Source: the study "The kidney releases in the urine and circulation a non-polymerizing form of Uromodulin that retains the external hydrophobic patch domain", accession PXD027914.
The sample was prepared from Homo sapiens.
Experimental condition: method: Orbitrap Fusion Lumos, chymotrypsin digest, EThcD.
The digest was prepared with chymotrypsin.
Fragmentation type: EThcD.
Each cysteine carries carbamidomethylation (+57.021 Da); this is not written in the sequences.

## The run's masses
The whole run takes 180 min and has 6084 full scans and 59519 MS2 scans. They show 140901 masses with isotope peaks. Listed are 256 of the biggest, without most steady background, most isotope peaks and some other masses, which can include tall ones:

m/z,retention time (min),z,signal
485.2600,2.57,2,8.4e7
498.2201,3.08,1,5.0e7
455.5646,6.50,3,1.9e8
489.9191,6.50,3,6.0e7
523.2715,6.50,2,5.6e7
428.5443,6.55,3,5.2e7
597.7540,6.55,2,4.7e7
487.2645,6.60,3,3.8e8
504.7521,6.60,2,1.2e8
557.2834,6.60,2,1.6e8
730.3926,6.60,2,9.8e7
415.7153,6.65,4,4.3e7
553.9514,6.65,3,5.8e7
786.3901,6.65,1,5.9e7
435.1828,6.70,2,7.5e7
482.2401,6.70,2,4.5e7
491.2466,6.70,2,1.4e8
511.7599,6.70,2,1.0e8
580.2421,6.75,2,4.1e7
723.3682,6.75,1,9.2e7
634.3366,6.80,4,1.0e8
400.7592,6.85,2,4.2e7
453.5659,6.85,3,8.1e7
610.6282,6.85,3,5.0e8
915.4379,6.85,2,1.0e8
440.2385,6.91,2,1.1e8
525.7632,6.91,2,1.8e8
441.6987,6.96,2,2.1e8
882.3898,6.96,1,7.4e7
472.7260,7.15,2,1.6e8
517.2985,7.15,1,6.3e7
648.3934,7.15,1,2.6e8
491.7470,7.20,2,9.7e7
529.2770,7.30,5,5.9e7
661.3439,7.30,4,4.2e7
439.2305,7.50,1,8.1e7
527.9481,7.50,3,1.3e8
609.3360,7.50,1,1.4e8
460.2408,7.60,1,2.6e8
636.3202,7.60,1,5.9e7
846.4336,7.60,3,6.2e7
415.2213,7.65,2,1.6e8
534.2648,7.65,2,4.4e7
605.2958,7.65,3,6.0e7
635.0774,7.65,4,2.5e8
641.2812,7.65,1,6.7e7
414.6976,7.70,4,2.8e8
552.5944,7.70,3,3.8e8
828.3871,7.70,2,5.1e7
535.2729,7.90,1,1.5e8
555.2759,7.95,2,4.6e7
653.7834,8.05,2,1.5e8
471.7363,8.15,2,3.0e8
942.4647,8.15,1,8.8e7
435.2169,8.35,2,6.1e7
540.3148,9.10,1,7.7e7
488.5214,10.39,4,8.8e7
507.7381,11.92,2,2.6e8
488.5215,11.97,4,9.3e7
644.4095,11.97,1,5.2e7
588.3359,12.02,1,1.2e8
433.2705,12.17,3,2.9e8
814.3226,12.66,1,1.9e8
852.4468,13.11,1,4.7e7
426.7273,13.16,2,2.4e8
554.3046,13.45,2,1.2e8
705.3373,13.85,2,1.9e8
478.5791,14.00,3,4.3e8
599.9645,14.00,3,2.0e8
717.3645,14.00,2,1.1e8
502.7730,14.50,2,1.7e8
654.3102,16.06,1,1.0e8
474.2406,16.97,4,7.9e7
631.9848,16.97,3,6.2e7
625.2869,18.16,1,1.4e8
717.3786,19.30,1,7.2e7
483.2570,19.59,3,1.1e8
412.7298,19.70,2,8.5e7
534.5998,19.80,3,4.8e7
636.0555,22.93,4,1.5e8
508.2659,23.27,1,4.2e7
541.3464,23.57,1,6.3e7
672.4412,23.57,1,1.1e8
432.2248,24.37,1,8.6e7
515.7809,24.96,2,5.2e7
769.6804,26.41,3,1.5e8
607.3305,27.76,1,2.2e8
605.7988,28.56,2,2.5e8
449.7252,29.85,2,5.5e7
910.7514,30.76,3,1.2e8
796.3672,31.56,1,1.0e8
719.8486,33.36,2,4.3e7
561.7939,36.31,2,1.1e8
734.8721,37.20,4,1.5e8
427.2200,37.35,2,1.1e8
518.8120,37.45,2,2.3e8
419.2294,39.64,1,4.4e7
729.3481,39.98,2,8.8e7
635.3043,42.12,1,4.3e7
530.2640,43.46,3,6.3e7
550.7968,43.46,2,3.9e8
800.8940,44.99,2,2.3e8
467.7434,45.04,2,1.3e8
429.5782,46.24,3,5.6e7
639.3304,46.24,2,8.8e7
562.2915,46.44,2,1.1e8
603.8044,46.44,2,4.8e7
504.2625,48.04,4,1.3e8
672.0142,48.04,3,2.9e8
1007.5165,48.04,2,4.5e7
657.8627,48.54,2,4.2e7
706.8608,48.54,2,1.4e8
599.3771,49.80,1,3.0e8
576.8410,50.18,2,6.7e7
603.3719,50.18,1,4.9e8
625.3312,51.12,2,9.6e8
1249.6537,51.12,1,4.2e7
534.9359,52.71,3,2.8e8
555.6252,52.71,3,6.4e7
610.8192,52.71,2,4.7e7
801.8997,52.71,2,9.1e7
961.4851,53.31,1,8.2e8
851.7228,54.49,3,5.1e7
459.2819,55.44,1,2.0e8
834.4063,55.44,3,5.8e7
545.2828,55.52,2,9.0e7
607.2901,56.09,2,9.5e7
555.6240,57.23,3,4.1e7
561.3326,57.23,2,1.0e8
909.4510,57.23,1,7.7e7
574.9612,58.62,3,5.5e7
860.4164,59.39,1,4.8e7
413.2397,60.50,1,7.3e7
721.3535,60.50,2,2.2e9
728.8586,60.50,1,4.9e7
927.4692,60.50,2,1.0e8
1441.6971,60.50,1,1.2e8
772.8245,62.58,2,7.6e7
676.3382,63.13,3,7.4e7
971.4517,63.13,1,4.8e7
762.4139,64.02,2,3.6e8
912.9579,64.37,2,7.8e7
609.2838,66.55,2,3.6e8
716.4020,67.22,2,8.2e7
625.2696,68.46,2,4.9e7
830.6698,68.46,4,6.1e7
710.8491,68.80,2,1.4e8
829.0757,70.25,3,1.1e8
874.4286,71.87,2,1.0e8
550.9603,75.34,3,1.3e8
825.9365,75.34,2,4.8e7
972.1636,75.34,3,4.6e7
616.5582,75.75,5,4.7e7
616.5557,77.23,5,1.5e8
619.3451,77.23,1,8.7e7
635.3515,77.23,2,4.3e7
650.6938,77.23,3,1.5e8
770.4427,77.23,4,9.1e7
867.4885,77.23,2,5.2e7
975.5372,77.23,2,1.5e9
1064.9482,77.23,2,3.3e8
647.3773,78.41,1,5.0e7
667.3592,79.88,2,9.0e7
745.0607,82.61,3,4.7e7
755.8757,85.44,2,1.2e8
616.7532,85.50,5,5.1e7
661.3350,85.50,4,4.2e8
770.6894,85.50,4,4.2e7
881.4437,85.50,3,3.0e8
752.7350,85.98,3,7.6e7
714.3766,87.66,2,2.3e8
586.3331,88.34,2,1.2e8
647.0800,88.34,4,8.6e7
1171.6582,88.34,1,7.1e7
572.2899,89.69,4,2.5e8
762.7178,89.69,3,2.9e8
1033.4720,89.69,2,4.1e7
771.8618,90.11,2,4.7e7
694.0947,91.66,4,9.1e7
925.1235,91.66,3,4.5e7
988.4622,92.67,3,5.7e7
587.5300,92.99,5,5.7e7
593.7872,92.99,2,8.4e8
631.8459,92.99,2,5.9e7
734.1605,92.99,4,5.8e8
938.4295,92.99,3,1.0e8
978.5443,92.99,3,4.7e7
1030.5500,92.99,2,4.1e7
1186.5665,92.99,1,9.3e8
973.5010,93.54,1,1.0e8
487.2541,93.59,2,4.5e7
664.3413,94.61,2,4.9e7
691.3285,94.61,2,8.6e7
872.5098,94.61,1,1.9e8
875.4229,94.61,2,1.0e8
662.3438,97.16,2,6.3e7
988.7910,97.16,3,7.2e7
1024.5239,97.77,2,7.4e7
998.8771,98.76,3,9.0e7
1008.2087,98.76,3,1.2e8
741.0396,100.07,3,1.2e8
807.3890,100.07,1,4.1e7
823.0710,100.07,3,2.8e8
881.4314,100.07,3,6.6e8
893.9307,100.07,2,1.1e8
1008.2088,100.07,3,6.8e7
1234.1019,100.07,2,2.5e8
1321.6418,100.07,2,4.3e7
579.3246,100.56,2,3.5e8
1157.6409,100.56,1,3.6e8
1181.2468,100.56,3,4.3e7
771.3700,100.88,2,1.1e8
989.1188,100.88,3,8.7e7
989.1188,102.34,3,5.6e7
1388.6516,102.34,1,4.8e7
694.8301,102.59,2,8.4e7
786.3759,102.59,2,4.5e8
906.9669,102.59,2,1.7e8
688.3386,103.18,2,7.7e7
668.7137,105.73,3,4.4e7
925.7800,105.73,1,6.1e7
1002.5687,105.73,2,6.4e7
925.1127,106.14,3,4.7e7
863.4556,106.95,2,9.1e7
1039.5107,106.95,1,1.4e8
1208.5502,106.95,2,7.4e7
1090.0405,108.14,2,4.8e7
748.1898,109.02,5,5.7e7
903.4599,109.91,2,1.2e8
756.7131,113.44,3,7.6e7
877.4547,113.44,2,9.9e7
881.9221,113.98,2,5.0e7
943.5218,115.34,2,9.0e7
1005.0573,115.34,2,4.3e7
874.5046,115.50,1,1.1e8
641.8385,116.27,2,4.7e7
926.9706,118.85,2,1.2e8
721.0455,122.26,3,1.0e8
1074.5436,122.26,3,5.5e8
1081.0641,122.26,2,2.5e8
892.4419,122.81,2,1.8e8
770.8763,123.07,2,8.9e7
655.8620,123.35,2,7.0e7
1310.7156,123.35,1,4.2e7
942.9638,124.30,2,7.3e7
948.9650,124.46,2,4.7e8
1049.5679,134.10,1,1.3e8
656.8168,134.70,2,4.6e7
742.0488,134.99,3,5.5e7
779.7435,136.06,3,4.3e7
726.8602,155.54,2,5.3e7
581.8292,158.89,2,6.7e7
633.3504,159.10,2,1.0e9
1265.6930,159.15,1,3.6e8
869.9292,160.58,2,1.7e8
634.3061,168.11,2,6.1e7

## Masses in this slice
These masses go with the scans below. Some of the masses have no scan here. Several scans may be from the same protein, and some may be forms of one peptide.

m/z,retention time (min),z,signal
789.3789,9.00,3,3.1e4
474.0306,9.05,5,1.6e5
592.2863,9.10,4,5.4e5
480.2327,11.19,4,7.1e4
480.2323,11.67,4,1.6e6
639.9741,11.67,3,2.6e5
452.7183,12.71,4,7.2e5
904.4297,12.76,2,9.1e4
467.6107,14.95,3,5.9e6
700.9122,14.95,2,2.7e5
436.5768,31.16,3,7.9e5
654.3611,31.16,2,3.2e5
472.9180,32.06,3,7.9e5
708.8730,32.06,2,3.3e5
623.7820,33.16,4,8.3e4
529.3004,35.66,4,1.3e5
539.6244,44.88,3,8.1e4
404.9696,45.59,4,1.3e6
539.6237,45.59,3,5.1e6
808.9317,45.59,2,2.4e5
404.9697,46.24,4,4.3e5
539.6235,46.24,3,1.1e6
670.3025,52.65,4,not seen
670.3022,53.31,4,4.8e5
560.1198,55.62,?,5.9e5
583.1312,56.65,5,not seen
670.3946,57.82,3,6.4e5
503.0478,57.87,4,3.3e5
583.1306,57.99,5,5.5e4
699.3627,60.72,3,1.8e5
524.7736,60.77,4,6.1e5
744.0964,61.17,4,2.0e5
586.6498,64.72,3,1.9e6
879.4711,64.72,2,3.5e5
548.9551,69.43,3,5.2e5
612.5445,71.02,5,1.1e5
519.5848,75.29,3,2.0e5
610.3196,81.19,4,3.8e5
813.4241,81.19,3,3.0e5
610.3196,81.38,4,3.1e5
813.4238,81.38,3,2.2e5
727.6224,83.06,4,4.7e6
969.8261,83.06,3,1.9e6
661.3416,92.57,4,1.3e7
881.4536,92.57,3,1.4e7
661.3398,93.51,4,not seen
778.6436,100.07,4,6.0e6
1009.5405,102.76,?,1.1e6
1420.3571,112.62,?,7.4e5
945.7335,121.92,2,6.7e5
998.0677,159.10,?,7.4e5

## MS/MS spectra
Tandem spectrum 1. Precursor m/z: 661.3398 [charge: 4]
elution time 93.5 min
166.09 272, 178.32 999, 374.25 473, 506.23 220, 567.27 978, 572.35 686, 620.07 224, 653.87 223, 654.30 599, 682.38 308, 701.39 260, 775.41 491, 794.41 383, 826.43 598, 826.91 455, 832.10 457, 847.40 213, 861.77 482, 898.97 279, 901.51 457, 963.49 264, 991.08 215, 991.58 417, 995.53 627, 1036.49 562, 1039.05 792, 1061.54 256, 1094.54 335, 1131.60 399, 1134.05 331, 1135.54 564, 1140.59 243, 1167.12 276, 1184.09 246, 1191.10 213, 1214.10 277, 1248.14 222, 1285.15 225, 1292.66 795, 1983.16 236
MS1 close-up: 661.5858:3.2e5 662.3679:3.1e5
Marked peaks: 166.09 y1; 995.53 y8; 1094.54 z9; 1039.05 z19++; 1131.60 z21++; 1285.15 z23++; 826.43 b23+++; 567.27 c5; 654.30 c6; 653.87 c12++; 682.38 c13++; 775.41 c15++; 1140.59 c21++; 1191.10 c22++; 794.41 c22+++; 832.10 c23+++
Top hit: GFCKGSVIQKALGGEDVRVTCTLF
Confidence: very likely

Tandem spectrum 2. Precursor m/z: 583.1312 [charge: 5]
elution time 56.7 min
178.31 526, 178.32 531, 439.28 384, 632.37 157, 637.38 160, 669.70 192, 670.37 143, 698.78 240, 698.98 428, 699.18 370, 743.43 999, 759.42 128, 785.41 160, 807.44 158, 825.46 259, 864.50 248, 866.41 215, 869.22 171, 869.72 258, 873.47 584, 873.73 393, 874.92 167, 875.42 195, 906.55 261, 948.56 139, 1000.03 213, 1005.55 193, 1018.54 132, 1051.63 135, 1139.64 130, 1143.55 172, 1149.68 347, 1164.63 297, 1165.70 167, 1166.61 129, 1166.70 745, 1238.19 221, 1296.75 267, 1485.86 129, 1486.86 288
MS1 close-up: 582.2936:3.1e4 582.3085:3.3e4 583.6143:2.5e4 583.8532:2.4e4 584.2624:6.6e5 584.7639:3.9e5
Marked peaks: 1018.54 z8; 669.70 z18+++; 759.42 z21+++; 825.46 z23+++; 439.28 c4; 637.38 c6; 906.55 c9; 1485.86 c15; 743.43 c15++; 632.37 c19+++; 864.50 c25+++; 1296.75 b13-H2O
Top hit: HVGKTPIVGQPSIPGGPVRLCPGRIRY
Confidence: toss-up

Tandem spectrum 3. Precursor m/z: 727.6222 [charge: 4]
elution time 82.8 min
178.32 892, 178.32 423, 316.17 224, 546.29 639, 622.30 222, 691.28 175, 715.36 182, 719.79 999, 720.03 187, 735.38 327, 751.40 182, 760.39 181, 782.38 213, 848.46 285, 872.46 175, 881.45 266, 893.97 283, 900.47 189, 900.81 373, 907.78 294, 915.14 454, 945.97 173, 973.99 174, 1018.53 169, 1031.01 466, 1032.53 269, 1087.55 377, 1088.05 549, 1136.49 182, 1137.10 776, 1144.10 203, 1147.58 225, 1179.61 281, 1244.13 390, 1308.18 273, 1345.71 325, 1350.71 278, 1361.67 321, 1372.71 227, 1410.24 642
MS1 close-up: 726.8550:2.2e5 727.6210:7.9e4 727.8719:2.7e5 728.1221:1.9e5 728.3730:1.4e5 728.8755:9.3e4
Marked peaks: 751.40 y6; 622.30 z5; 735.38 z6; 848.46 z7; 782.38 z13++; 881.45 z15++; 945.97 z16++; 907.78 z24+++; 546.29 c6; 1018.53 c10; 1147.58 c11; 1345.71 c13; 893.97 c17++; 973.99 c18++; 1031.01 c19++; 1087.55 c20++; 1144.10 c21++; 1179.61 c22++; 1244.13 c23++; 1308.18 c24++; 872.46 c24+++; 915.14 c25+++; 1088.05 c20++ isotope
Top hit: AVAATDCIAKEVVDPTKCNLLAEKQY
Confidence: near certain

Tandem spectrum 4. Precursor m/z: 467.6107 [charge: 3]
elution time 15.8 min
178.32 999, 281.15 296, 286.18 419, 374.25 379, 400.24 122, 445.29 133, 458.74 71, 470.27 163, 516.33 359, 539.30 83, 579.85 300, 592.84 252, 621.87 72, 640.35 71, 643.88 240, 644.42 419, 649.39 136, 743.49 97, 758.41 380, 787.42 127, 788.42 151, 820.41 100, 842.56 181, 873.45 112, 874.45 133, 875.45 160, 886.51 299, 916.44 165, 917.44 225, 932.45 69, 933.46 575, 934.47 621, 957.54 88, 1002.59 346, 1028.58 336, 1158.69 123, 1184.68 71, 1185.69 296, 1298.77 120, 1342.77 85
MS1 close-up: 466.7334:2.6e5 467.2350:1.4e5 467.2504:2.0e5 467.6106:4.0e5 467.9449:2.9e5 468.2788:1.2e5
Marked peaks: 400.24 z3; 758.41 z6; 886.51 z7; 957.54 z8; 1028.58 z9; 1184.68 z10; 592.84 z10++; 649.39 z11++; 374.25 c3; 445.29 c4; 516.33 c5; 644.42 c6; 743.49 c7; 842.56 c8; 1002.59 c9; 1158.69 c10; 579.85 c10++; 643.88 c11++; 1185.69 z10+H; 1298.77 z11+H
Top hit: SLRAAKVVCRQL
Confidence: near certain

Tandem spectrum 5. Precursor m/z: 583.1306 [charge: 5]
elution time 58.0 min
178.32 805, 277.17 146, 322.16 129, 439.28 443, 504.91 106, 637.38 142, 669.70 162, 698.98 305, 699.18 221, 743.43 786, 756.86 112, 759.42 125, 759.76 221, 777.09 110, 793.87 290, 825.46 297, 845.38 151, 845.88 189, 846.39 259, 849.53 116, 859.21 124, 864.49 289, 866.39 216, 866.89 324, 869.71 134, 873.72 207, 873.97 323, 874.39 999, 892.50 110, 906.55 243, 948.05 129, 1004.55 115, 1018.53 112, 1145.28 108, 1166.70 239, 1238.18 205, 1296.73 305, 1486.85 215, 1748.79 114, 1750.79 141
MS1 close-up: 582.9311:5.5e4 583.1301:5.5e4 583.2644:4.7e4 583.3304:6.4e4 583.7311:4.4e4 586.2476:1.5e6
Marked peaks: 892.50 y25+++; 322.16 z2; 1018.53 z8; 669.70 z18+++; 759.42 z21+++; 825.46 z23+++; 439.28 c4; 637.38 c6; 849.53 c8; 906.55 c9; 743.43 c15++; 948.05 c19++; 864.49 c25+++; 1296.73 b13-H2O; 759.76 z21+++ isotope
Top hit: HVGKTPIVGQPSIPGGPVRLCPGRIRY
Confidence: very likely

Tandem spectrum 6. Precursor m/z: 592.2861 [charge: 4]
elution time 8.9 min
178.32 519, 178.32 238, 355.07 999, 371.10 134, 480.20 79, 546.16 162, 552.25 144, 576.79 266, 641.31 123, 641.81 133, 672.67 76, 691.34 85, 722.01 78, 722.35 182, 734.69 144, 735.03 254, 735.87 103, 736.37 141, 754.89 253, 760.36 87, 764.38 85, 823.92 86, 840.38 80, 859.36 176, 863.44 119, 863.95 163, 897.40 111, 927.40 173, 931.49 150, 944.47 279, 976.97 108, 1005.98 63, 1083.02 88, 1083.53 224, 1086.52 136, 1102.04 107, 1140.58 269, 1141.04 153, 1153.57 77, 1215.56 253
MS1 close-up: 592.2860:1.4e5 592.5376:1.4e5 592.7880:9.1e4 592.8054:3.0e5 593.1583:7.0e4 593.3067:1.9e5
Marked peaks: 480.20 z3; 859.36 z6; 1086.52 z8; 1215.56 z9; 735.87 z11++; 764.38 z12++; 976.97 z15++; 722.01 z18+++; 760.36 z19+++; 552.25 c6; 840.38 c8; 897.40 c9; 576.79 c11++; 641.31 c12++; 754.89 c14++; 944.47 c17++; 672.67 c18+++; 734.69 c19+++; 641.81 c12++ isotope; 722.35 z18+++ isotope; 735.03 c19+++ isotope; 736.37 z11++ isotope
Top hit: ADGPGHCKGRVEVKHQNQWY
Confidence: near certain

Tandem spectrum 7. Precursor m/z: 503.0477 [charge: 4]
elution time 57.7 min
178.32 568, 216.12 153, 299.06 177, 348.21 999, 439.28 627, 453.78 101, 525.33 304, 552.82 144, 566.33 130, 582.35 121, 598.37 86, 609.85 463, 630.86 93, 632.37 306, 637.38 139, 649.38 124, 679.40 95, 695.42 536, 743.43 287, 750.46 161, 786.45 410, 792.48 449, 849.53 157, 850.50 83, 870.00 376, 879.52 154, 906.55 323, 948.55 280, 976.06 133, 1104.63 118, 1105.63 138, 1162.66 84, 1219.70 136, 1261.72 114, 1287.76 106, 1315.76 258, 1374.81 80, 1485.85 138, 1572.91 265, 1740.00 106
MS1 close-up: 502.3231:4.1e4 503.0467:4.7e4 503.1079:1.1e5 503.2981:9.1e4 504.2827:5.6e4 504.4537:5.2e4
Relative to scan 5, this peptide measures about 902.45 Da lighter. Recurring here: that scan's c4, c6, c8, c9 and c15++.
Marked peaks: 598.37 y6; 695.42 y7; 348.21 y7++; 525.33 z5; 582.35 z6; 679.40 z7; 792.48 z8; 879.52 z9; 1104.63 z11; 552.82 z11++; 630.86 z13++; 786.45 z16++; 850.50 z17++; 439.28 c4; 637.38 c6; 750.46 c7; 849.53 c8; 906.55 c9; 453.78 c9++; 566.33 c11++; 609.85 c12++; 1485.85 c15; 743.43 c15++; 870.00 c18++; 632.37 c19+++; 1105.63 z11+H; 1162.66 z12+H; 1261.72 z13+H; 1374.81 z14+H; 1572.91 z16+H
Top hit: HVGKTPIVGQPSIPGGPVRL
Confidence: near certain

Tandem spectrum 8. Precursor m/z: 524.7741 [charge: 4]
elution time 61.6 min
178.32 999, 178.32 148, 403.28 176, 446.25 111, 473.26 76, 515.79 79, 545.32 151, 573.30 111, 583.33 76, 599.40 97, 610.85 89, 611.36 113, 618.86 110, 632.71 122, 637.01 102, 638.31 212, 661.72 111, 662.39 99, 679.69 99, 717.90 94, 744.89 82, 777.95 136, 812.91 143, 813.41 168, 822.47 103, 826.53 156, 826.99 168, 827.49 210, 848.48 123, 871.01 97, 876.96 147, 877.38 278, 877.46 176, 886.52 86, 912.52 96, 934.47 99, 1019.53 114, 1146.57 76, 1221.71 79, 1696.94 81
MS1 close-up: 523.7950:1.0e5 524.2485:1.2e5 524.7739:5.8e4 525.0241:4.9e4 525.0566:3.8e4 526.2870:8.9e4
Marked peaks: 618.86 y10++; 473.26 z4; 822.47 z7; 610.85 z10++; 573.30 c6; 877.38 c9; 1146.57 c11; 638.31 c12++; 812.91 c15++; 876.96 c16++; 637.01 c18+++; 1221.71 z10+H; 611.36 z10++ isotope; 813.41 c15++ isotope; 877.46 c16++ isotope
Top hit: VGGDNLCSGRLEVLHKGVW
Confidence: very likely

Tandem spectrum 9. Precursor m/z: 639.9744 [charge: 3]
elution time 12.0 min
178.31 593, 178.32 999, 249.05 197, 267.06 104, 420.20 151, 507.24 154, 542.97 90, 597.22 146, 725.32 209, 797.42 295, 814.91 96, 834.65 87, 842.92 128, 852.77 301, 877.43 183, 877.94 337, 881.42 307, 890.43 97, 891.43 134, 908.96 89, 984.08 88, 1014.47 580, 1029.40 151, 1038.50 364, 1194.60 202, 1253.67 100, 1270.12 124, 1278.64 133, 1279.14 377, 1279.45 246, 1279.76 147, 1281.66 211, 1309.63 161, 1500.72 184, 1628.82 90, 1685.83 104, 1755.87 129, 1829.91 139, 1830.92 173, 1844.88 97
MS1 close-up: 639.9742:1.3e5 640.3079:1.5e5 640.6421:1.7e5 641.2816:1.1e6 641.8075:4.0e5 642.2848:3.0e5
Marked peaks: 725.32 z5; 881.42 z6; 842.92 z14++; 1844.88 z15; 420.20 c4; 507.24 c5; 891.43 c9; 1038.50 c10; 1194.60 c11; 1309.63 c12; 797.42 c14++; 877.43 c15++; 1500.72 z12+H; 1628.82 z13+H; 890.43 c9-H; 877.94 c15++ isotope
Top hit: GCGKSLSPSFRDRKCY
Confidence: near certain

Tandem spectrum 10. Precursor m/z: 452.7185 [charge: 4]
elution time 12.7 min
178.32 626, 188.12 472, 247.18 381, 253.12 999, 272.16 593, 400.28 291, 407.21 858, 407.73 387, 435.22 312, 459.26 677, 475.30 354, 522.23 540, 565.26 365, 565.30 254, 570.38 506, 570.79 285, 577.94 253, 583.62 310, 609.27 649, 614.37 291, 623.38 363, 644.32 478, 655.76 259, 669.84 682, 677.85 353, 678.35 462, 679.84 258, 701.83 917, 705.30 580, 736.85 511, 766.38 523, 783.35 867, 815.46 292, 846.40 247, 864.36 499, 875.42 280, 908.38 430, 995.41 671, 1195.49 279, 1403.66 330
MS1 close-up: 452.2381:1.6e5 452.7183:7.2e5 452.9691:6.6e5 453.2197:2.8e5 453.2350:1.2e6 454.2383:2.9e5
Marked peaks: 459.26 y8++; 565.30 y10++; 435.22 y12+++; 400.28 z3; 614.37 z5; 407.73 z7++; 644.32 z12++; 701.83 z13++; 247.18 c2; 407.21 c3; 522.23 c4; 609.27 c5; 908.38 c8; 995.41 c9; 1195.49 c11; 655.76 c12++; 705.30 c13++; 783.35 c14++; 565.26 c15+++; 815.46 z7+H; 1403.66 z13+H
Top hit: TKCDSSPDSAEDVRKL
Confidence: near certain

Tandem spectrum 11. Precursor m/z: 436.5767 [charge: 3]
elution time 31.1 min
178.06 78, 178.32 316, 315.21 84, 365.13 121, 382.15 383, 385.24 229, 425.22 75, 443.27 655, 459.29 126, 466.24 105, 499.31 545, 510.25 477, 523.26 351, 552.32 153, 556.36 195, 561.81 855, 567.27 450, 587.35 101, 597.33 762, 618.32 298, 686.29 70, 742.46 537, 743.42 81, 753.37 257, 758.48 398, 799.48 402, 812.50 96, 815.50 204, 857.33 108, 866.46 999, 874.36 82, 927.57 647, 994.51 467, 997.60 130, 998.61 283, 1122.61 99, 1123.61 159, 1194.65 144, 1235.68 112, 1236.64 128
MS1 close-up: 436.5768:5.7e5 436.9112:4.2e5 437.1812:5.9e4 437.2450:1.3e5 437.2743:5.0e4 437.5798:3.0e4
Marked peaks: 459.29 y4; 758.48 y7; 815.50 y8; 552.32 y10++; 315.21 z3; 443.27 z4; 556.36 z5; 742.46 z7; 799.48 z8; 927.57 z9; 365.13 b3; 425.22 b8++; 382.15 c3; 510.25 c4; 567.27 c5; 753.37 c7; 866.46 c8; 994.51 c9; 1122.61 c10; 561.81 c10++; 597.33 c11++; 1235.68 z11+H
Top hit: GFCKGSVIQKAL
Confidence: near certain

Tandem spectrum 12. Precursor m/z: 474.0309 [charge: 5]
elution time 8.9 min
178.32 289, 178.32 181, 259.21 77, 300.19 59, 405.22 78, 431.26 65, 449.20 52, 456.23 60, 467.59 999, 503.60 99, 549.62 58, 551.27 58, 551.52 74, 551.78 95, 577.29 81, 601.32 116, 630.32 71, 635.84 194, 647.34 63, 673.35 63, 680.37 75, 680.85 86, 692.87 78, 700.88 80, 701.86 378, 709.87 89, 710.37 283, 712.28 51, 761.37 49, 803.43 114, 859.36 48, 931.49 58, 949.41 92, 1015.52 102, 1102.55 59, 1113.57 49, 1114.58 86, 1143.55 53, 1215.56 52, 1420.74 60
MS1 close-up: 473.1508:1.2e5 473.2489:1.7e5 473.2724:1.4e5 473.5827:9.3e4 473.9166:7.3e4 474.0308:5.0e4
Marked peaks: 551.78 y8++; 859.36 z6; 1215.56 z9; 712.28 c7; 449.20 c9++; 503.60 c14+++
Top hit: ADGPGHCKGRVEVKHQNQWY
Confidence: very likely

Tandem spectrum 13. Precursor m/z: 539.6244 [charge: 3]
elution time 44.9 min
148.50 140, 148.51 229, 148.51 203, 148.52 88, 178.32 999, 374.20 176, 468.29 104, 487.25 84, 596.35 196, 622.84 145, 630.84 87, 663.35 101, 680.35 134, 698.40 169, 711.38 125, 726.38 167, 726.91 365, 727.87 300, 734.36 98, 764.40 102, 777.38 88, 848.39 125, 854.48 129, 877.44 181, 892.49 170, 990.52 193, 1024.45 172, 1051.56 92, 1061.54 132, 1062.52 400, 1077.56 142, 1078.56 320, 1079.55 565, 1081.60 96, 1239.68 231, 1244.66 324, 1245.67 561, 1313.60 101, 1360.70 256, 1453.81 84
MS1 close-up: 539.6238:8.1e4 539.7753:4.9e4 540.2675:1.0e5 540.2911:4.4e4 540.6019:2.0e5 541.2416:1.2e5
Marked peaks: 630.84 y10++; 726.38 z6; 854.48 z7; 1081.60 z9; 1244.66 z10; 622.84 z10++; 680.35 z11++; 374.20 c4; 764.40 c7; 892.49 c8; 1239.68 c11; 698.40 c12++; 726.91 c13++; 1245.67 z10+H; 1360.70 z11+H
Top hit: AAVDYINKHLPRGY
Confidence: near certain

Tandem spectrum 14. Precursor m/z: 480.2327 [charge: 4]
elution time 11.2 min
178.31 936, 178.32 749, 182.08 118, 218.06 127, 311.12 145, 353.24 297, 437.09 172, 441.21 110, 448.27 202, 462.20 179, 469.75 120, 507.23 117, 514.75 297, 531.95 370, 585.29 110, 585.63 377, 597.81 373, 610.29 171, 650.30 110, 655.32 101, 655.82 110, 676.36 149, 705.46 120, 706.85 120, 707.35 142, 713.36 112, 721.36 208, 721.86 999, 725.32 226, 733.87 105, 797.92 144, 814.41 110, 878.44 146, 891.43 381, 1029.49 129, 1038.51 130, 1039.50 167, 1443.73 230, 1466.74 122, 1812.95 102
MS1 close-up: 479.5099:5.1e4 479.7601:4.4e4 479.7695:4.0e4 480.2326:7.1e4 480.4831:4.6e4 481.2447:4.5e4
The same neutral mass as scan 9, in a different charge state. Recurring here: scan 9's c5, c9, c10 and z5.
Marked peaks: 182.08 y1; 610.29 z4; 725.32 z5; 441.21 z6++; 514.75 z7++; 650.30 z10++; 706.85 z11++; 814.41 z13++; 218.06 b2; 507.23 c5; 707.35 c7; 891.43 c9; 1038.51 c10; 597.81 c11++; 655.32 c12++; 531.95 c14+++; 585.29 c15+++; 1029.49 z7+H; 655.82 c12++ isotope; 1039.50 c10 isotope
Top hit: GCGKSLSPSFRDRKCY
Confidence: near certain

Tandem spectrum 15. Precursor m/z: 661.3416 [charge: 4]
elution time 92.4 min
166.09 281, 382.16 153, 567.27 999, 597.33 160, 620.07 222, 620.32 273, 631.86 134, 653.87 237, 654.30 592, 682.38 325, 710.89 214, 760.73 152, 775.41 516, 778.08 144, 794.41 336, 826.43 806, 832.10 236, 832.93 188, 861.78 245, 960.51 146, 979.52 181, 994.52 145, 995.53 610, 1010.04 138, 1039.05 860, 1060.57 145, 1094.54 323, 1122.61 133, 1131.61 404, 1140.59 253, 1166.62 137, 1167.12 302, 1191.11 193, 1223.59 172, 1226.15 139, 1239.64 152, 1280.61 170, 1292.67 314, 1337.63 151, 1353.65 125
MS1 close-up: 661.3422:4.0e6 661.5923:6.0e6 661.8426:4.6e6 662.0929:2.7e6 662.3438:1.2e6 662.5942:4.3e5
Same precursor as scan 1. Recurring here: that scan's c22++, c22+++, c23+++, y1, y8, z9, z19++ and z21++.
Marked peaks: 166.09 y1; 995.53 y8; 1353.65 y12; 979.52 z8; 1094.54 z9; 1223.59 z10; 1280.61 z11; 1337.63 z12; 1039.05 z19++; 1131.61 z21++; 826.43 b23+++; 382.16 c3; 567.27 c5; 654.30 c6; 994.52 c9; 1122.61 c10; 597.33 c11++; 653.87 c12++; 682.38 c13++; 710.89 c14++; 775.41 c15++; 832.93 c16++; 960.51 c18++; 1010.04 c19++; 1060.57 c20++; 1140.59 c21++; 760.73 c21+++; 1191.11 c22++; 794.41 c22+++; 832.10 c23+++
Top hit: GFCKGSVIQKALGGEDVRVTCTLF
Confidence: near certain

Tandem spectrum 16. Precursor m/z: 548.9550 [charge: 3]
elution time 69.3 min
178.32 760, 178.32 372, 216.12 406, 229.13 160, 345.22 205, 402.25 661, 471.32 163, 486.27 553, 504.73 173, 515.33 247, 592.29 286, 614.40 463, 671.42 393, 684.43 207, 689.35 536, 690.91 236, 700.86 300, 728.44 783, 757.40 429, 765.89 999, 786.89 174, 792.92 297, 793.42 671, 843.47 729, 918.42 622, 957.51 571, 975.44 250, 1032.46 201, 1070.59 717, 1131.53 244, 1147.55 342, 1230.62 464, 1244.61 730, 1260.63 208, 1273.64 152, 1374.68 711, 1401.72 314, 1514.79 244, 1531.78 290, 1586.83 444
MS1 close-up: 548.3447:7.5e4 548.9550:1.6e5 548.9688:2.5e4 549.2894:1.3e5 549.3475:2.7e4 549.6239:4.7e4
Marked peaks: 345.22 y3; 592.29 y5; 1147.55 y11; 1260.63 y12; 689.35 z6; 918.42 z8; 975.44 z9; 1032.46 z10; 1131.53 z11; 1244.61 z12; 700.86 z13++; 757.40 z14++; 402.25 c3; 515.33 c4; 614.40 c5; 671.42 c6; 728.44 c7; 843.47 c8; 957.51 c9; 1070.59 c10; 1230.62 c11; 1374.68 c13; 765.89 c14++; 1401.72 z13+H
Top hit: DLRLVGGDNLCSGRL
Confidence: near certain

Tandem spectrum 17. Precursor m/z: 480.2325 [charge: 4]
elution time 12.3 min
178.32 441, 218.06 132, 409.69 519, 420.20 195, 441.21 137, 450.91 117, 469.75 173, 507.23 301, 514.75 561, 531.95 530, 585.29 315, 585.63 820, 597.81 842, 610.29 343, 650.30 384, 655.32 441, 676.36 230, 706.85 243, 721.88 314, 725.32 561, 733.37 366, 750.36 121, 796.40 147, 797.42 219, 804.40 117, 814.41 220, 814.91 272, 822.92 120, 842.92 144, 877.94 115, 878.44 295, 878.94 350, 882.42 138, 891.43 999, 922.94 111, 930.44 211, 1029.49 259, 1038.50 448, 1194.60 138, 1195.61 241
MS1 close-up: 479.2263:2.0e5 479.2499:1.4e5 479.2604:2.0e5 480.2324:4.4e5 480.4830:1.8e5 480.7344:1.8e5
The same neutral mass as scan 9, in a different charge state and at about the same time. Shared peaks include that scan's c4, c5, c9, c10, c11, c14++, z5 and z14++.
Marked peaks: 610.29 z4; 725.32 z5; 441.21 z6++; 514.75 z7++; 650.30 z10++; 706.85 z11++; 750.36 z12++; 814.41 z13++; 842.92 z14++; 922.94 z15++; 218.06 b2; 420.20 c4; 507.23 c5; 804.40 c8; 891.43 c9; 1038.50 c10; 1194.60 c11; 597.81 c11++; 655.32 c12++; 733.37 c13++; 797.42 c14++; 531.95 c14+++; 585.29 c15+++; 882.42 z6+H; 1029.49 z7+H; 814.91 z13++ isotope
Top hit: GCGKSLSPSFRDRKCY
Confidence: near certain

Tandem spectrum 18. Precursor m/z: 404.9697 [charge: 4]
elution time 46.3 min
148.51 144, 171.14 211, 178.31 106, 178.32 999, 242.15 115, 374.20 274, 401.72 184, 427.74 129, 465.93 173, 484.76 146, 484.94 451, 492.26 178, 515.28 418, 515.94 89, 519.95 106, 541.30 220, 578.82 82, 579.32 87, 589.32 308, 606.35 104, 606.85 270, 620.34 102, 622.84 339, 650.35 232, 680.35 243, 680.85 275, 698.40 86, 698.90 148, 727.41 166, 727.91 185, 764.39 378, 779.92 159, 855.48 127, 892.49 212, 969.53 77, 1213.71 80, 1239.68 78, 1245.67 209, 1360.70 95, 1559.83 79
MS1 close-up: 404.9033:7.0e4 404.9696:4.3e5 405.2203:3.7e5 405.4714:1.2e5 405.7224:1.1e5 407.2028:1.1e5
The same neutral mass as scan 13, in a different charge state. The peaks in common include that scan's c4, c7, c8, c11, c12++, z10++ and z11++.
Marked peaks: 515.94 y13+++; 589.32 z5; 427.74 z7++; 484.76 z8++; 541.30 z9++; 622.84 z10++; 680.35 z11++; 242.15 b3; 374.20 c4; 650.35 c6; 764.39 c7; 892.49 c8; 515.28 c9++; 1239.68 c11; 620.34 c11++; 698.40 c12++; 465.93 c12+++; 484.94 c13+++; 855.48 z7+H; 969.53 z8+H; 1245.67 z10+H; 1360.70 z11+H; 680.85 z11++ isotope
Top hit: AAVDYINKHLPRGY
Confidence: near certain

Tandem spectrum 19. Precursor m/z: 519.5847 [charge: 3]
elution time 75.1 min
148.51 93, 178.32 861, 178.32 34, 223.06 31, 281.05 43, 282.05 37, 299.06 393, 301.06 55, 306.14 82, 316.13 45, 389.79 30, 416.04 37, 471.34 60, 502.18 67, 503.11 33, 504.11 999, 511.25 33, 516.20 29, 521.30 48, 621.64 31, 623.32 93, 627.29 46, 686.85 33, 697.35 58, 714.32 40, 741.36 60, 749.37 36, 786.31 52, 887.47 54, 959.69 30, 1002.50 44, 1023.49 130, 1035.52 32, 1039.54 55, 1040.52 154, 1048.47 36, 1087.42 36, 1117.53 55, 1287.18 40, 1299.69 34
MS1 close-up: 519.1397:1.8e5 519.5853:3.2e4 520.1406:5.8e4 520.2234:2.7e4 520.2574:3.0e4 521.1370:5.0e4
Marked peaks: 786.31 z6; 1087.42 z8; 714.32 z11++; 471.34 c4; 887.47 c7; 1002.50 c8; 1117.53 c9; 623.32 c10++
Top hit: LARIDWDDDKFY
Confidence: very likely

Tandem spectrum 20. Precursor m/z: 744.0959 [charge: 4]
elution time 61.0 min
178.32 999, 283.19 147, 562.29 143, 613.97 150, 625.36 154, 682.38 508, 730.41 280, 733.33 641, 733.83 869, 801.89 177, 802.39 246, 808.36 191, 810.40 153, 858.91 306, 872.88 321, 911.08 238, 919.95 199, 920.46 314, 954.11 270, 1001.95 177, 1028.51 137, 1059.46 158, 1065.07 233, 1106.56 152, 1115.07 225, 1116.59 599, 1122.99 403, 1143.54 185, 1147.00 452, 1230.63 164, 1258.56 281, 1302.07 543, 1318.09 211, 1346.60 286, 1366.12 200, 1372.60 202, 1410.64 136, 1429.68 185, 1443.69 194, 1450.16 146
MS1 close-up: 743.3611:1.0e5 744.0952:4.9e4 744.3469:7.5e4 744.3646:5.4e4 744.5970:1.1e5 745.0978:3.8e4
Marked peaks: 730.41 z6; 1230.63 z10; 801.89 z13++; 858.91 z14++; 1147.00 z19++; 1318.09 z22++; 1346.60 z23++; 1410.64 z24++; 283.19 c2; 625.36 c5; 682.38 c6; 1028.51 c9; 1143.54 c10; 1258.56 c11; 1372.60 c12; 808.36 c14++; 872.88 c15++; 1122.99 c19++; 1302.07 c22++; 1366.12 c23++; 911.08 c23+++; 802.39 z13++ isotope
Top hit: HKGVWGSVCDDNWGEKEDQVVCKQL
Confidence: near certain

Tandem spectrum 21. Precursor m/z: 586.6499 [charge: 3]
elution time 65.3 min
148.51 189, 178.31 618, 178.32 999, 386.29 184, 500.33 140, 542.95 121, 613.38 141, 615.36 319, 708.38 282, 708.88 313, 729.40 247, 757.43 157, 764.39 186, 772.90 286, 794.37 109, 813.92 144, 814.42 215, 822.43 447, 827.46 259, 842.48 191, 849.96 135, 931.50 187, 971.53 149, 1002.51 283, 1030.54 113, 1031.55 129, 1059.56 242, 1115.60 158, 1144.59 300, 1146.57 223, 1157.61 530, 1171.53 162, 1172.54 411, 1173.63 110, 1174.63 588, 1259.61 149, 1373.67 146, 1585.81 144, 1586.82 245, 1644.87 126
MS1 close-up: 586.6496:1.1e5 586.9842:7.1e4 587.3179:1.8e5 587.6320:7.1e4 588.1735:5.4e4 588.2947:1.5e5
Marked peaks: 613.38 z5; 757.43 z7; 1030.54 z9; 1144.59 z10; 1259.61 z11; 1373.67 z13; 1585.81 z15; 764.39 b14++; 813.92 b15++; 386.29 c3; 500.33 c5; 615.36 c6; 729.40 c7; 842.48 c8; 1002.51 c9; 1146.57 c11; 708.38 c13++; 772.90 c14++; 822.43 c15++; 1586.82 z15+H; 708.88 c13++ isotope; 814.42 b15++ isotope; 1031.55 z9 isotope
Top hit: RLVGGDNLCSGRLEVL
Confidence: near certain

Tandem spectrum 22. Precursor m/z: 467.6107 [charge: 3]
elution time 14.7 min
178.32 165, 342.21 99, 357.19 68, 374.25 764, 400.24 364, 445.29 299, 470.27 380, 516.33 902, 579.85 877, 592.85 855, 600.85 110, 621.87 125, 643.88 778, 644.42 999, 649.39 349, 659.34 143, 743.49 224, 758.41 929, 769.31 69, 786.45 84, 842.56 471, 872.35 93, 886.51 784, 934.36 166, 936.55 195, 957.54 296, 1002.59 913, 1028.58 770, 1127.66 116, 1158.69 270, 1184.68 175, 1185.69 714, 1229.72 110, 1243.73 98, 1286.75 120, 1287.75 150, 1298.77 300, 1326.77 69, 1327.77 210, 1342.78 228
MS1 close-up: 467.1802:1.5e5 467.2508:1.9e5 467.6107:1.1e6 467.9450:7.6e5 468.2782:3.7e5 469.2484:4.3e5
The same precursor as scan 4. The peaks in common include that scan's z3, z6, z7, z8, z9, z10, z10++ and z11++.
Marked peaks: 600.85 y10++; 400.24 z3; 659.34 z5; 758.41 z6; 886.51 z7; 957.54 z8; 1028.58 z9; 1184.68 z10; 592.85 z10++; 649.39 z11++; 374.25 c3; 445.29 c4; 516.33 c5; 644.42 c6; 743.49 c7; 842.56 c8; 1002.59 c9; 1158.69 c10; 579.85 c10++; 1286.75 c11; 643.88 c11++; 1185.69 z10+H; 1298.77 z11+H; 1287.75 c11 isotope
Top hit: SLRAAKVVCRQL
Confidence: near certain

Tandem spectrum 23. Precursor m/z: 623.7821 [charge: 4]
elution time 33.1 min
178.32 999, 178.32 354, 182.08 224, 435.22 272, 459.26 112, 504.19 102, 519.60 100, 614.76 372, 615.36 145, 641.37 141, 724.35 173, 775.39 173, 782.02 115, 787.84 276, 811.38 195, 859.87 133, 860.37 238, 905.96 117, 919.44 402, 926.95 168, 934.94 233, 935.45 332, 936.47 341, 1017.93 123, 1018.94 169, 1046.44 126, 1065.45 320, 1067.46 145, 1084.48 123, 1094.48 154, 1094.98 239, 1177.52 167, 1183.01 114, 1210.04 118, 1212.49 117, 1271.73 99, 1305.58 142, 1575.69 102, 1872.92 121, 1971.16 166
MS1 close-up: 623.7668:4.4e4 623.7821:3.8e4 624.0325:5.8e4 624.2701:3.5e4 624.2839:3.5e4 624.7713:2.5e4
Marked peaks: 787.84 z12++; 859.87 z14++; 1017.93 z16++; 459.26 c4; 615.36 c5; 775.39 c6; 919.44 c8; 1177.52 c10; 1305.58 c11; 1094.48 c18++; 782.02 c19+++; 1575.69 z12+H; 860.37 z14++ isotope; 1094.98 c18++ isotope
Top hit: LDNVRCSGEEQSLEQCQHRF
Confidence: very likely

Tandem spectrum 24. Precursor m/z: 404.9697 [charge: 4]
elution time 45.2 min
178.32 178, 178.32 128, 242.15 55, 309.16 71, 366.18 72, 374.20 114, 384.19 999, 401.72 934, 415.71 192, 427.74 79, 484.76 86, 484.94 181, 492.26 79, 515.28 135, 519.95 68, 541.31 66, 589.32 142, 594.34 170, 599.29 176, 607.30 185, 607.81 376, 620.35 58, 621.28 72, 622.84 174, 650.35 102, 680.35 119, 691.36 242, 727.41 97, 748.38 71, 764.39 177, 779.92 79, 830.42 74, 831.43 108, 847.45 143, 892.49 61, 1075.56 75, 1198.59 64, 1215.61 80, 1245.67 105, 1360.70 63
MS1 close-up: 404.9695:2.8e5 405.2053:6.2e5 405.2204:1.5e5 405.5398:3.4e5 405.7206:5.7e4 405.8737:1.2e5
Same precursor as scan 18. Recurring here: that scan's c11++, c13+++, z5, z7++, z8++, z9++, z10++ and z11++.
Marked peaks: 589.32 z5; 427.74 z7++; 484.76 z8++; 541.31 z9++; 622.84 z10++; 680.35 z11++; 242.15 b3; 374.20 c4; 650.35 c6; 764.39 c7; 892.49 c8; 515.28 c9++; 620.35 c11++; 484.94 c13+++; 1245.67 z10+H; 1360.70 z11+H
Top hit: AAVDYINKHLPRGY
Confidence: near certain

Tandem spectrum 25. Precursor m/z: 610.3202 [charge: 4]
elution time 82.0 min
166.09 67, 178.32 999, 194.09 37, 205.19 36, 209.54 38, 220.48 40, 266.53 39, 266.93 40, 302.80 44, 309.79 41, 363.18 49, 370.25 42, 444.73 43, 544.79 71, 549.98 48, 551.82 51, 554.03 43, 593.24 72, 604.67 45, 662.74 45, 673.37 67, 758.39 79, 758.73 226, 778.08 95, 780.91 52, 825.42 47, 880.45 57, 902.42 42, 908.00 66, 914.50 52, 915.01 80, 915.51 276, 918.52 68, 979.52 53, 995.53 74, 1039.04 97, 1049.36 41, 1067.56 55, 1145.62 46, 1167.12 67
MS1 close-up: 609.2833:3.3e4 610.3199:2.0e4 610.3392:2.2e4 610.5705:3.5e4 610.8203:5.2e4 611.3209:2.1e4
Against scan 1, the neutral mass is about 204.08 Da lighter. Recurring here: that scan's y1, y8 and z19++. Shifted by that mass, divided by the ion's charge: scan 1's b23+++ to 758.39 (b21+++ here), c12++ to 551.82 (c10++ here), c15++ to 673.37 (c13++ here).
Marked peaks: 166.09 y1; 995.53 y8; 880.45 z7; 979.52 z8; 825.42 z15++; 1039.04 z19++; 1067.56 z20++; 758.39 b21+++; 363.18 c3; 918.52 c8; 551.82 c10++; 673.37 c13++; 908.00 c17++; 1145.62 c21++; 370.25 internal IQK
Top hit: CKGSVIQKALGGEDVRVTCTLF
Confidence: very likely

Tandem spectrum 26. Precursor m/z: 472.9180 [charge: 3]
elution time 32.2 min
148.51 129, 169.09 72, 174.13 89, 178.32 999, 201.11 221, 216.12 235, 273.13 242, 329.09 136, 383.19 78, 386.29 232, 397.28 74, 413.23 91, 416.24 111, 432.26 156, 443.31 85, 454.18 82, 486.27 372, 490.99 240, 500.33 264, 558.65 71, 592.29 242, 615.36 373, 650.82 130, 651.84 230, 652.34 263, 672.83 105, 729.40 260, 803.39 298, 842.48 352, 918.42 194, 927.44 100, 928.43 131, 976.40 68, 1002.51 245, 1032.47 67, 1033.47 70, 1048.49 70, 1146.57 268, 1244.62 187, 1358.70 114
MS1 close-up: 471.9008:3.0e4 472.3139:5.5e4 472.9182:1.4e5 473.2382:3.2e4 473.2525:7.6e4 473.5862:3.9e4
Relative to scan 16, the neutral mass is about 228.11 Da lighter. The peaks in common include scan 16's y5, z8, z10 and z12. Moved by the same mass: that scan's c3 to 174.13 (c1 here), c5 to 386.29 (c3 here), c6 to 443.31 (c4 here), c7 to 500.33 (c5 here), c8 to 615.36 (c6 here).
Marked peaks: 432.26 y4; 592.29 y5; 1048.49 y10; 416.24 z4; 803.39 z7; 918.42 z8; 1032.47 z10; 1244.62 z12; 413.23 b8++; 174.13 c1; 386.29 c3; 443.31 c4; 500.33 c5; 615.36 c6; 729.40 c7; 842.48 c8; 1002.51 c9; 1146.57 c11; 651.84 c12++; 1033.47 z10+H; 652.34 c12++ isotope
Top hit: RLVGGDNLCSGRL
Confidence: near certain

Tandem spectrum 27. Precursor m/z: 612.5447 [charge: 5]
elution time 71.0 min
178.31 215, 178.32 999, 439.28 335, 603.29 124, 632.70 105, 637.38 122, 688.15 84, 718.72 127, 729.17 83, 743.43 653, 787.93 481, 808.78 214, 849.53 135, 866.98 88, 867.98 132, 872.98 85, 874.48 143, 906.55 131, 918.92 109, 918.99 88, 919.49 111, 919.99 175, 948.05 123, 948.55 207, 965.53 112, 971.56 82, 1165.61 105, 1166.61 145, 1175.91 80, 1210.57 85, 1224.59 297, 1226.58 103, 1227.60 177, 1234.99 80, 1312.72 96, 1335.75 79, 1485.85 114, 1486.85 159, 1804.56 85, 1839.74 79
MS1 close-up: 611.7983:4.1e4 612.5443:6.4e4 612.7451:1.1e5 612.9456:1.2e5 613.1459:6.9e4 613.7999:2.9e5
Relative to scan 5, this peptide measures about 147.07 Da heavier. Recurring here: that scan's c4, c6, c8, c9, c15++ and c19++. Moved by the same mass, divided by the ion's charge: that scan's z8 to 1165.61 (z9 here), z18+++ to 718.72 (z19+++ here), z23+++ to 874.48 (z24+++ here).
Marked peaks: 872.98 y15++; 1165.61 z9; 787.93 z13++; 718.72 z19+++; 874.48 z24+++; 439.28 c4; 637.38 c6; 849.53 c8; 906.55 c9; 1485.85 c15; 743.43 c15++; 948.05 c19++; 1166.61 z9+H; 948.55 c19++ isotope; 1486.85 c15 isotope
Top hit: HVGKTPIVGQPSIPGGPVRLCPGRIRYF
Confidence: very likely

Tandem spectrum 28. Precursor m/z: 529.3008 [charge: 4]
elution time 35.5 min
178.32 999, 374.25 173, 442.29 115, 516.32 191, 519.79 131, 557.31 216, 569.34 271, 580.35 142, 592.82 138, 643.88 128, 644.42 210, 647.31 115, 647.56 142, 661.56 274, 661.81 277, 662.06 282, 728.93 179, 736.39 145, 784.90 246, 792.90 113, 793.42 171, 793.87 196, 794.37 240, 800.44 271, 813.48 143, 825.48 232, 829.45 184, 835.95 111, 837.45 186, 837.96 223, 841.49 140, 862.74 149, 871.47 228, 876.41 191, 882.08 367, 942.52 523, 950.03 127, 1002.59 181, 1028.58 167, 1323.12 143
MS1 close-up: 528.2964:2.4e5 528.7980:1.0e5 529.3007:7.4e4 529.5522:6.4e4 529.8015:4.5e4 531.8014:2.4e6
Against scan 4, this peptide measures about 713.36 Da heavier. The peaks in common include that scan's c3, c5, c6, c9 and c11++.
Marked peaks: 442.29 z4; 829.45 z8; 557.31 z10++; 736.39 z13++; 835.95 z15++; 871.47 z16++; 800.44 b14++; 942.52 b17++; 374.25 c3; 516.32 c5; 644.42 c6; 1002.59 c9; 643.88 c11++; 728.93 c13++; 837.45 c15++; 837.96 c15++ isotope
Top hit: SLRAAKVVCRQLGCGRAVL
Confidence: near certain

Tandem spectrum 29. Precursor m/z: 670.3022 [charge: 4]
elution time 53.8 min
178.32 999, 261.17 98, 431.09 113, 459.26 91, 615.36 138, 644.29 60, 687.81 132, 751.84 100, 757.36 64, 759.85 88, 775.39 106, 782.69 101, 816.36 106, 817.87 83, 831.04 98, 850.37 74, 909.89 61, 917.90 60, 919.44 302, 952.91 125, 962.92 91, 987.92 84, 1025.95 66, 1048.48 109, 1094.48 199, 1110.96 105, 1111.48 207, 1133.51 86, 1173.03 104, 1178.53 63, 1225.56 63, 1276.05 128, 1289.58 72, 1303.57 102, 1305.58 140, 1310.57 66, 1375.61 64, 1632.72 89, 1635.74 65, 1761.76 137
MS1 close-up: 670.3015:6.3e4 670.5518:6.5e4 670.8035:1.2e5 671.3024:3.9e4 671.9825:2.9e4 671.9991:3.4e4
Compared with scan 23, the neutral mass is about 186.08 Da heavier. Recurring here: scan 23's c4, c5, c6, c8, c11 and c18++. Shifted by that mass, divided by the ion's charge: that scan's z14++ to 952.91 (z15++ here), z16++ to 1110.96 (z17++ here).
Marked peaks: 759.85 y11++; 757.36 z5; 644.29 z9++; 687.81 z10++; 751.84 z11++; 816.36 z12++; 952.91 z15++; 1110.96 z17++; 850.37 z20+++; 459.26 c4; 615.36 c5; 775.39 c6; 919.44 c8; 1048.48 c9; 1305.58 c11; 817.87 c14++; 1025.95 c17++; 1094.48 c18++; 831.04 c20+++; 1375.61 z10+H; 1632.72 z12+H; 1761.76 z13+H; 1111.48 z17++ isotope
Top hit: LDNVRCSGEEQSLEQCQHRFW
Confidence: near certain

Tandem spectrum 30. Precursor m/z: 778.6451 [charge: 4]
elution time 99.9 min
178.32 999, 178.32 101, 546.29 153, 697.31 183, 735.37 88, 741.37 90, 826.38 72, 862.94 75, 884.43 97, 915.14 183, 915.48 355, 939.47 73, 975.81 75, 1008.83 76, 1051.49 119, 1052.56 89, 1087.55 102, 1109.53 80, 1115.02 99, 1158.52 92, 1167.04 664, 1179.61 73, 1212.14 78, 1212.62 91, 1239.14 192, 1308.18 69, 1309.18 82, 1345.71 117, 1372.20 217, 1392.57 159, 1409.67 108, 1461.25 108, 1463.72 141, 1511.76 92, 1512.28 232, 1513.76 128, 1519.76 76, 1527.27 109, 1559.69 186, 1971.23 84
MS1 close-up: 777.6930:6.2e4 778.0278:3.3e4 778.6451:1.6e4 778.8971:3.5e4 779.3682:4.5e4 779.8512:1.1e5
Relative to scan 3, this peptide measures about 204.09 Da heavier. Shared peaks include scan 3's c6, c13, c20++, c22++, c24++ and c25+++. Shifted by that mass, divided by the ion's charge: scan 3's z5 to 826.38 (z7 here), z6 to 939.47 (z8 here), z7 to 1052.56 (z9 here), z13++ to 884.43 (z15++ here), z24+++ to 975.81 (z26+++ here).
Marked peaks: 1212.14 y21++; 826.38 z7; 939.47 z8; 1052.56 z9; 884.43 z15++; 975.81 z26+++; 1008.83 z27+++; 546.29 c6; 1345.71 c13; 1087.55 c20++; 1179.61 c22++; 1308.18 c24++; 1372.20 c25++; 915.14 c25+++; 1511.76 y27-H2O++; 915.48 c25+++ isotope
Top hit: AVAATDCIAKEVVDPTKCNLLAEKQYGF
Confidence: very likely

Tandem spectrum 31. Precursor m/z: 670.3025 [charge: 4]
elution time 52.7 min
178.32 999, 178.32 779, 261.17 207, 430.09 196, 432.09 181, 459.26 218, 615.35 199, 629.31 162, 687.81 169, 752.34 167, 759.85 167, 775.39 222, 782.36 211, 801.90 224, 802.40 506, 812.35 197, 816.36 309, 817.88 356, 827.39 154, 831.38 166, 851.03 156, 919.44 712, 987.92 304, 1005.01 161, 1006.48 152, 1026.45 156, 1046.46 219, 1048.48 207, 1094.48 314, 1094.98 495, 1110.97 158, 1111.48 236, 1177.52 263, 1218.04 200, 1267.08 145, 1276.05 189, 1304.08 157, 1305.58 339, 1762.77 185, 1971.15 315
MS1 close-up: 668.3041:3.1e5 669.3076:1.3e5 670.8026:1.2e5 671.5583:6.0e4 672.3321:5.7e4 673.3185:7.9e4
Same precursor as scan 29. Shared peaks include that scan's c9, c11, c14++, c18++, y11++, z10++, z12++ and z17++.
Marked peaks: 759.85 y11++; 629.31 z4; 687.81 z10++; 816.36 z12++; 1110.97 z17++; 459.26 c4; 615.35 c5; 775.39 c6; 919.44 c8; 1048.48 c9; 1177.52 c10; 1305.58 c11; 817.88 c14++; 1094.48 c18++; 1046.46 z7+H; 827.39 b7-H2O; 1094.98 c18++ isotope; 1111.48 z17++ isotope
Top hit: LDNVRCSGEEQSLEQCQHRFW
Confidence: near certain

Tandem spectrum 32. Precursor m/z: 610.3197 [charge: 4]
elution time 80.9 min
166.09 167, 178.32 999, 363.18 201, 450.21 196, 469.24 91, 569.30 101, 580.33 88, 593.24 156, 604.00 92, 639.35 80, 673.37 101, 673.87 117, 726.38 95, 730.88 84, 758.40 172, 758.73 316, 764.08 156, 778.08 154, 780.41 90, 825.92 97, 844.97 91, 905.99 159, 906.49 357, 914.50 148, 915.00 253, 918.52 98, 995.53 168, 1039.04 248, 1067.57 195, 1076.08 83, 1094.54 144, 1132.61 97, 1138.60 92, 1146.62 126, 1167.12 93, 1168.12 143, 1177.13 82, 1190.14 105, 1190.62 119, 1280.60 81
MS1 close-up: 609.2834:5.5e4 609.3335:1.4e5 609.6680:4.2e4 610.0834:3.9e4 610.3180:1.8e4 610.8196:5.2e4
The same precursor as scan 25. Shared peaks include scan 25's b21+++, c3, c8, c13++, y1, y8, z19++ and z20++.
Marked peaks: 166.09 y1; 995.53 y8; 1094.54 z9; 1280.60 z11; 1039.04 z19++; 1067.57 z20++; 758.40 b21+++; 363.18 c3; 450.21 c4; 918.52 c8; 580.33 c11++; 673.37 c13++; 730.88 c14++; 780.41 c15++; 639.35 c18+++; 726.38 c20+++; 673.87 c13++ isotope; 758.73 b21+++ isotope
Top hit: CKGSVIQKALGGEDVRVTCTLF
Confidence: near certain

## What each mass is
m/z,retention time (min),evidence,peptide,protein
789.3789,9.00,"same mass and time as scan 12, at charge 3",ADGPGHCKGRVEVKHQNQWY,CD5L
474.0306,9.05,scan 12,ADGPGHCKGRVEVKHQNQWY,CD5L
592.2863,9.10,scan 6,ADGPGHCKGRVEVKHQNQWY,CD5L
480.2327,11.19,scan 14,GCGKSLSPSFRDRKCY,CD5L
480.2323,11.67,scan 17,GCGKSLSPSFRDRKCY,CD5L
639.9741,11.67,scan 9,GCGKSLSPSFRDRKCY,CD5L
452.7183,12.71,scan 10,TKCDSSPDSAEDVRKL,"AHSG of Bos taurus, a contaminant"
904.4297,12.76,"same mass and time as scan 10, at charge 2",TKCDSSPDSAEDVRKL,"AHSG of Bos taurus, a contaminant"
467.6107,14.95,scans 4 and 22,SLRAAKVVCRQL,CD5L
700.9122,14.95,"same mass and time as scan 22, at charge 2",SLRAAKVVCRQL,CD5L
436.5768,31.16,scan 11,GFCKGSVIQKAL,"AHSG of Bos taurus, a contaminant"
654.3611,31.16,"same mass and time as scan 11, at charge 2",GFCKGSVIQKAL,"AHSG of Bos taurus, a contaminant"
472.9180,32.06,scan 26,RLVGGDNLCSGRL,CD5L
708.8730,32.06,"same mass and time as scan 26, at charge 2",RLVGGDNLCSGRL,CD5L
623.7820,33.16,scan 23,LDNVRCSGEEQSLEQCQHRF,CD5L
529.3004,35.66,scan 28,SLRAAKVVCRQLGCGRAVL,CD5L
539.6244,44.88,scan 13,AAVDYINKHLPRGY,"AHSG of Bos taurus, a contaminant"
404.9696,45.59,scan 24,AAVDYINKHLPRGY,"AHSG of Bos taurus, a contaminant"
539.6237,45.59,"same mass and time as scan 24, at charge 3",AAVDYINKHLPRGY,"AHSG of Bos taurus, a contaminant"
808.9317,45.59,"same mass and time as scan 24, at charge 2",AAVDYINKHLPRGY,"AHSG of Bos taurus, a contaminant"
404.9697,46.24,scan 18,AAVDYINKHLPRGY,"AHSG of Bos taurus, a contaminant"
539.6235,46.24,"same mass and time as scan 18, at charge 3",AAVDYINKHLPRGY,"AHSG of Bos taurus, a contaminant"
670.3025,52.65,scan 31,LDNVRCSGEEQSLEQCQHRFW,CD5L
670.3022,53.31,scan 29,LDNVRCSGEEQSLEQCQHRFW,CD5L
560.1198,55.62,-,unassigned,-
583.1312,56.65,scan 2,HVGKTPIVGQPSIPGGPVRLCPGRIRY (uncertain),"AHSG of Bos taurus, a contaminant, if the peptide is right"
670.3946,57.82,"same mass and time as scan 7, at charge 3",HVGKTPIVGQPSIPGGPVRL,"AHSG of Bos taurus, a contaminant"
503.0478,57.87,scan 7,HVGKTPIVGQPSIPGGPVRL,"AHSG of Bos taurus, a contaminant"
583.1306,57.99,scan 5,HVGKTPIVGQPSIPGGPVRLCPGRIRY,"AHSG of Bos taurus, a contaminant"
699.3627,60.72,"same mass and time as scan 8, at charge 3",VGGDNLCSGRLEVLHKGVW,CD5L
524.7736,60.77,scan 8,VGGDNLCSGRLEVLHKGVW,CD5L
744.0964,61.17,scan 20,HKGVWGSVCDDNWGEKEDQVVCKQL,CD5L
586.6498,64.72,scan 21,RLVGGDNLCSGRLEVL,CD5L
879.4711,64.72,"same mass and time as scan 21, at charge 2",RLVGGDNLCSGRLEVL,CD5L
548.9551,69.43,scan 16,DLRLVGGDNLCSGRL,CD5L
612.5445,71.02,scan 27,HVGKTPIVGQPSIPGGPVRLCPGRIRYF,"AHSG of Bos taurus, a contaminant"
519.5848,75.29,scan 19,LARIDWDDDKFY,IGHV2-70D
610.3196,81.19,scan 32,CKGSVIQKALGGEDVRVTCTLF,"AHSG of Bos taurus, a contaminant"
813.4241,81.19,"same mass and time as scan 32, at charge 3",CKGSVIQKALGGEDVRVTCTLF,"AHSG of Bos taurus, a contaminant"
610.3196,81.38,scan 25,CKGSVIQKALGGEDVRVTCTLF,"AHSG of Bos taurus, a contaminant"
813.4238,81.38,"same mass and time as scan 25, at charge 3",CKGSVIQKALGGEDVRVTCTLF,"AHSG of Bos taurus, a contaminant"
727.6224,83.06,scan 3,AVAATDCIAKEVVDPTKCNLLAEKQY,"AHSG of Bos taurus, a contaminant"
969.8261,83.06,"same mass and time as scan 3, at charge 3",AVAATDCIAKEVVDPTKCNLLAEKQY,"AHSG of Bos taurus, a contaminant"
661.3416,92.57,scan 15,GFCKGSVIQKALGGEDVRVTCTLF,"AHSG of Bos taurus, a contaminant"
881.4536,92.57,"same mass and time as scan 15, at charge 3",GFCKGSVIQKALGGEDVRVTCTLF,"AHSG of Bos taurus, a contaminant"
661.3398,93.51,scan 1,GFCKGSVIQKALGGEDVRVTCTLF,"AHSG of Bos taurus, a contaminant"
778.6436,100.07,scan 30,AVAATDCIAKEVVDPTKCNLLAEKQYGF,"AHSG of Bos taurus, a contaminant"
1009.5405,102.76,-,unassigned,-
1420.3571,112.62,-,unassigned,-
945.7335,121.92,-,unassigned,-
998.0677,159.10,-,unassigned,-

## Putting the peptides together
- Scans 1, 3, 5, 7, 10, 11, 13, 15, 18, 24, 25, 27, 30 and 32: 10 peptides of Alpha-2-HS-glycoprotein (AHSG, P12763, Bos taurus), a common contaminant. These scans cover residues 43-56, 130-145, 202-251 and 330-357 of its 359 residues. Scan 2 may belong here too.
- Scans 4, 6, 8, 9, 12, 14, 16, 17, 20, 21, 22, 23, 26, 28, 29 and 31: 11 peptides of CD5 antigen-like (CD5L, O43866). These scans cover residues 141-160, 168-186, 243-301 and 310-330 of its 347 residues.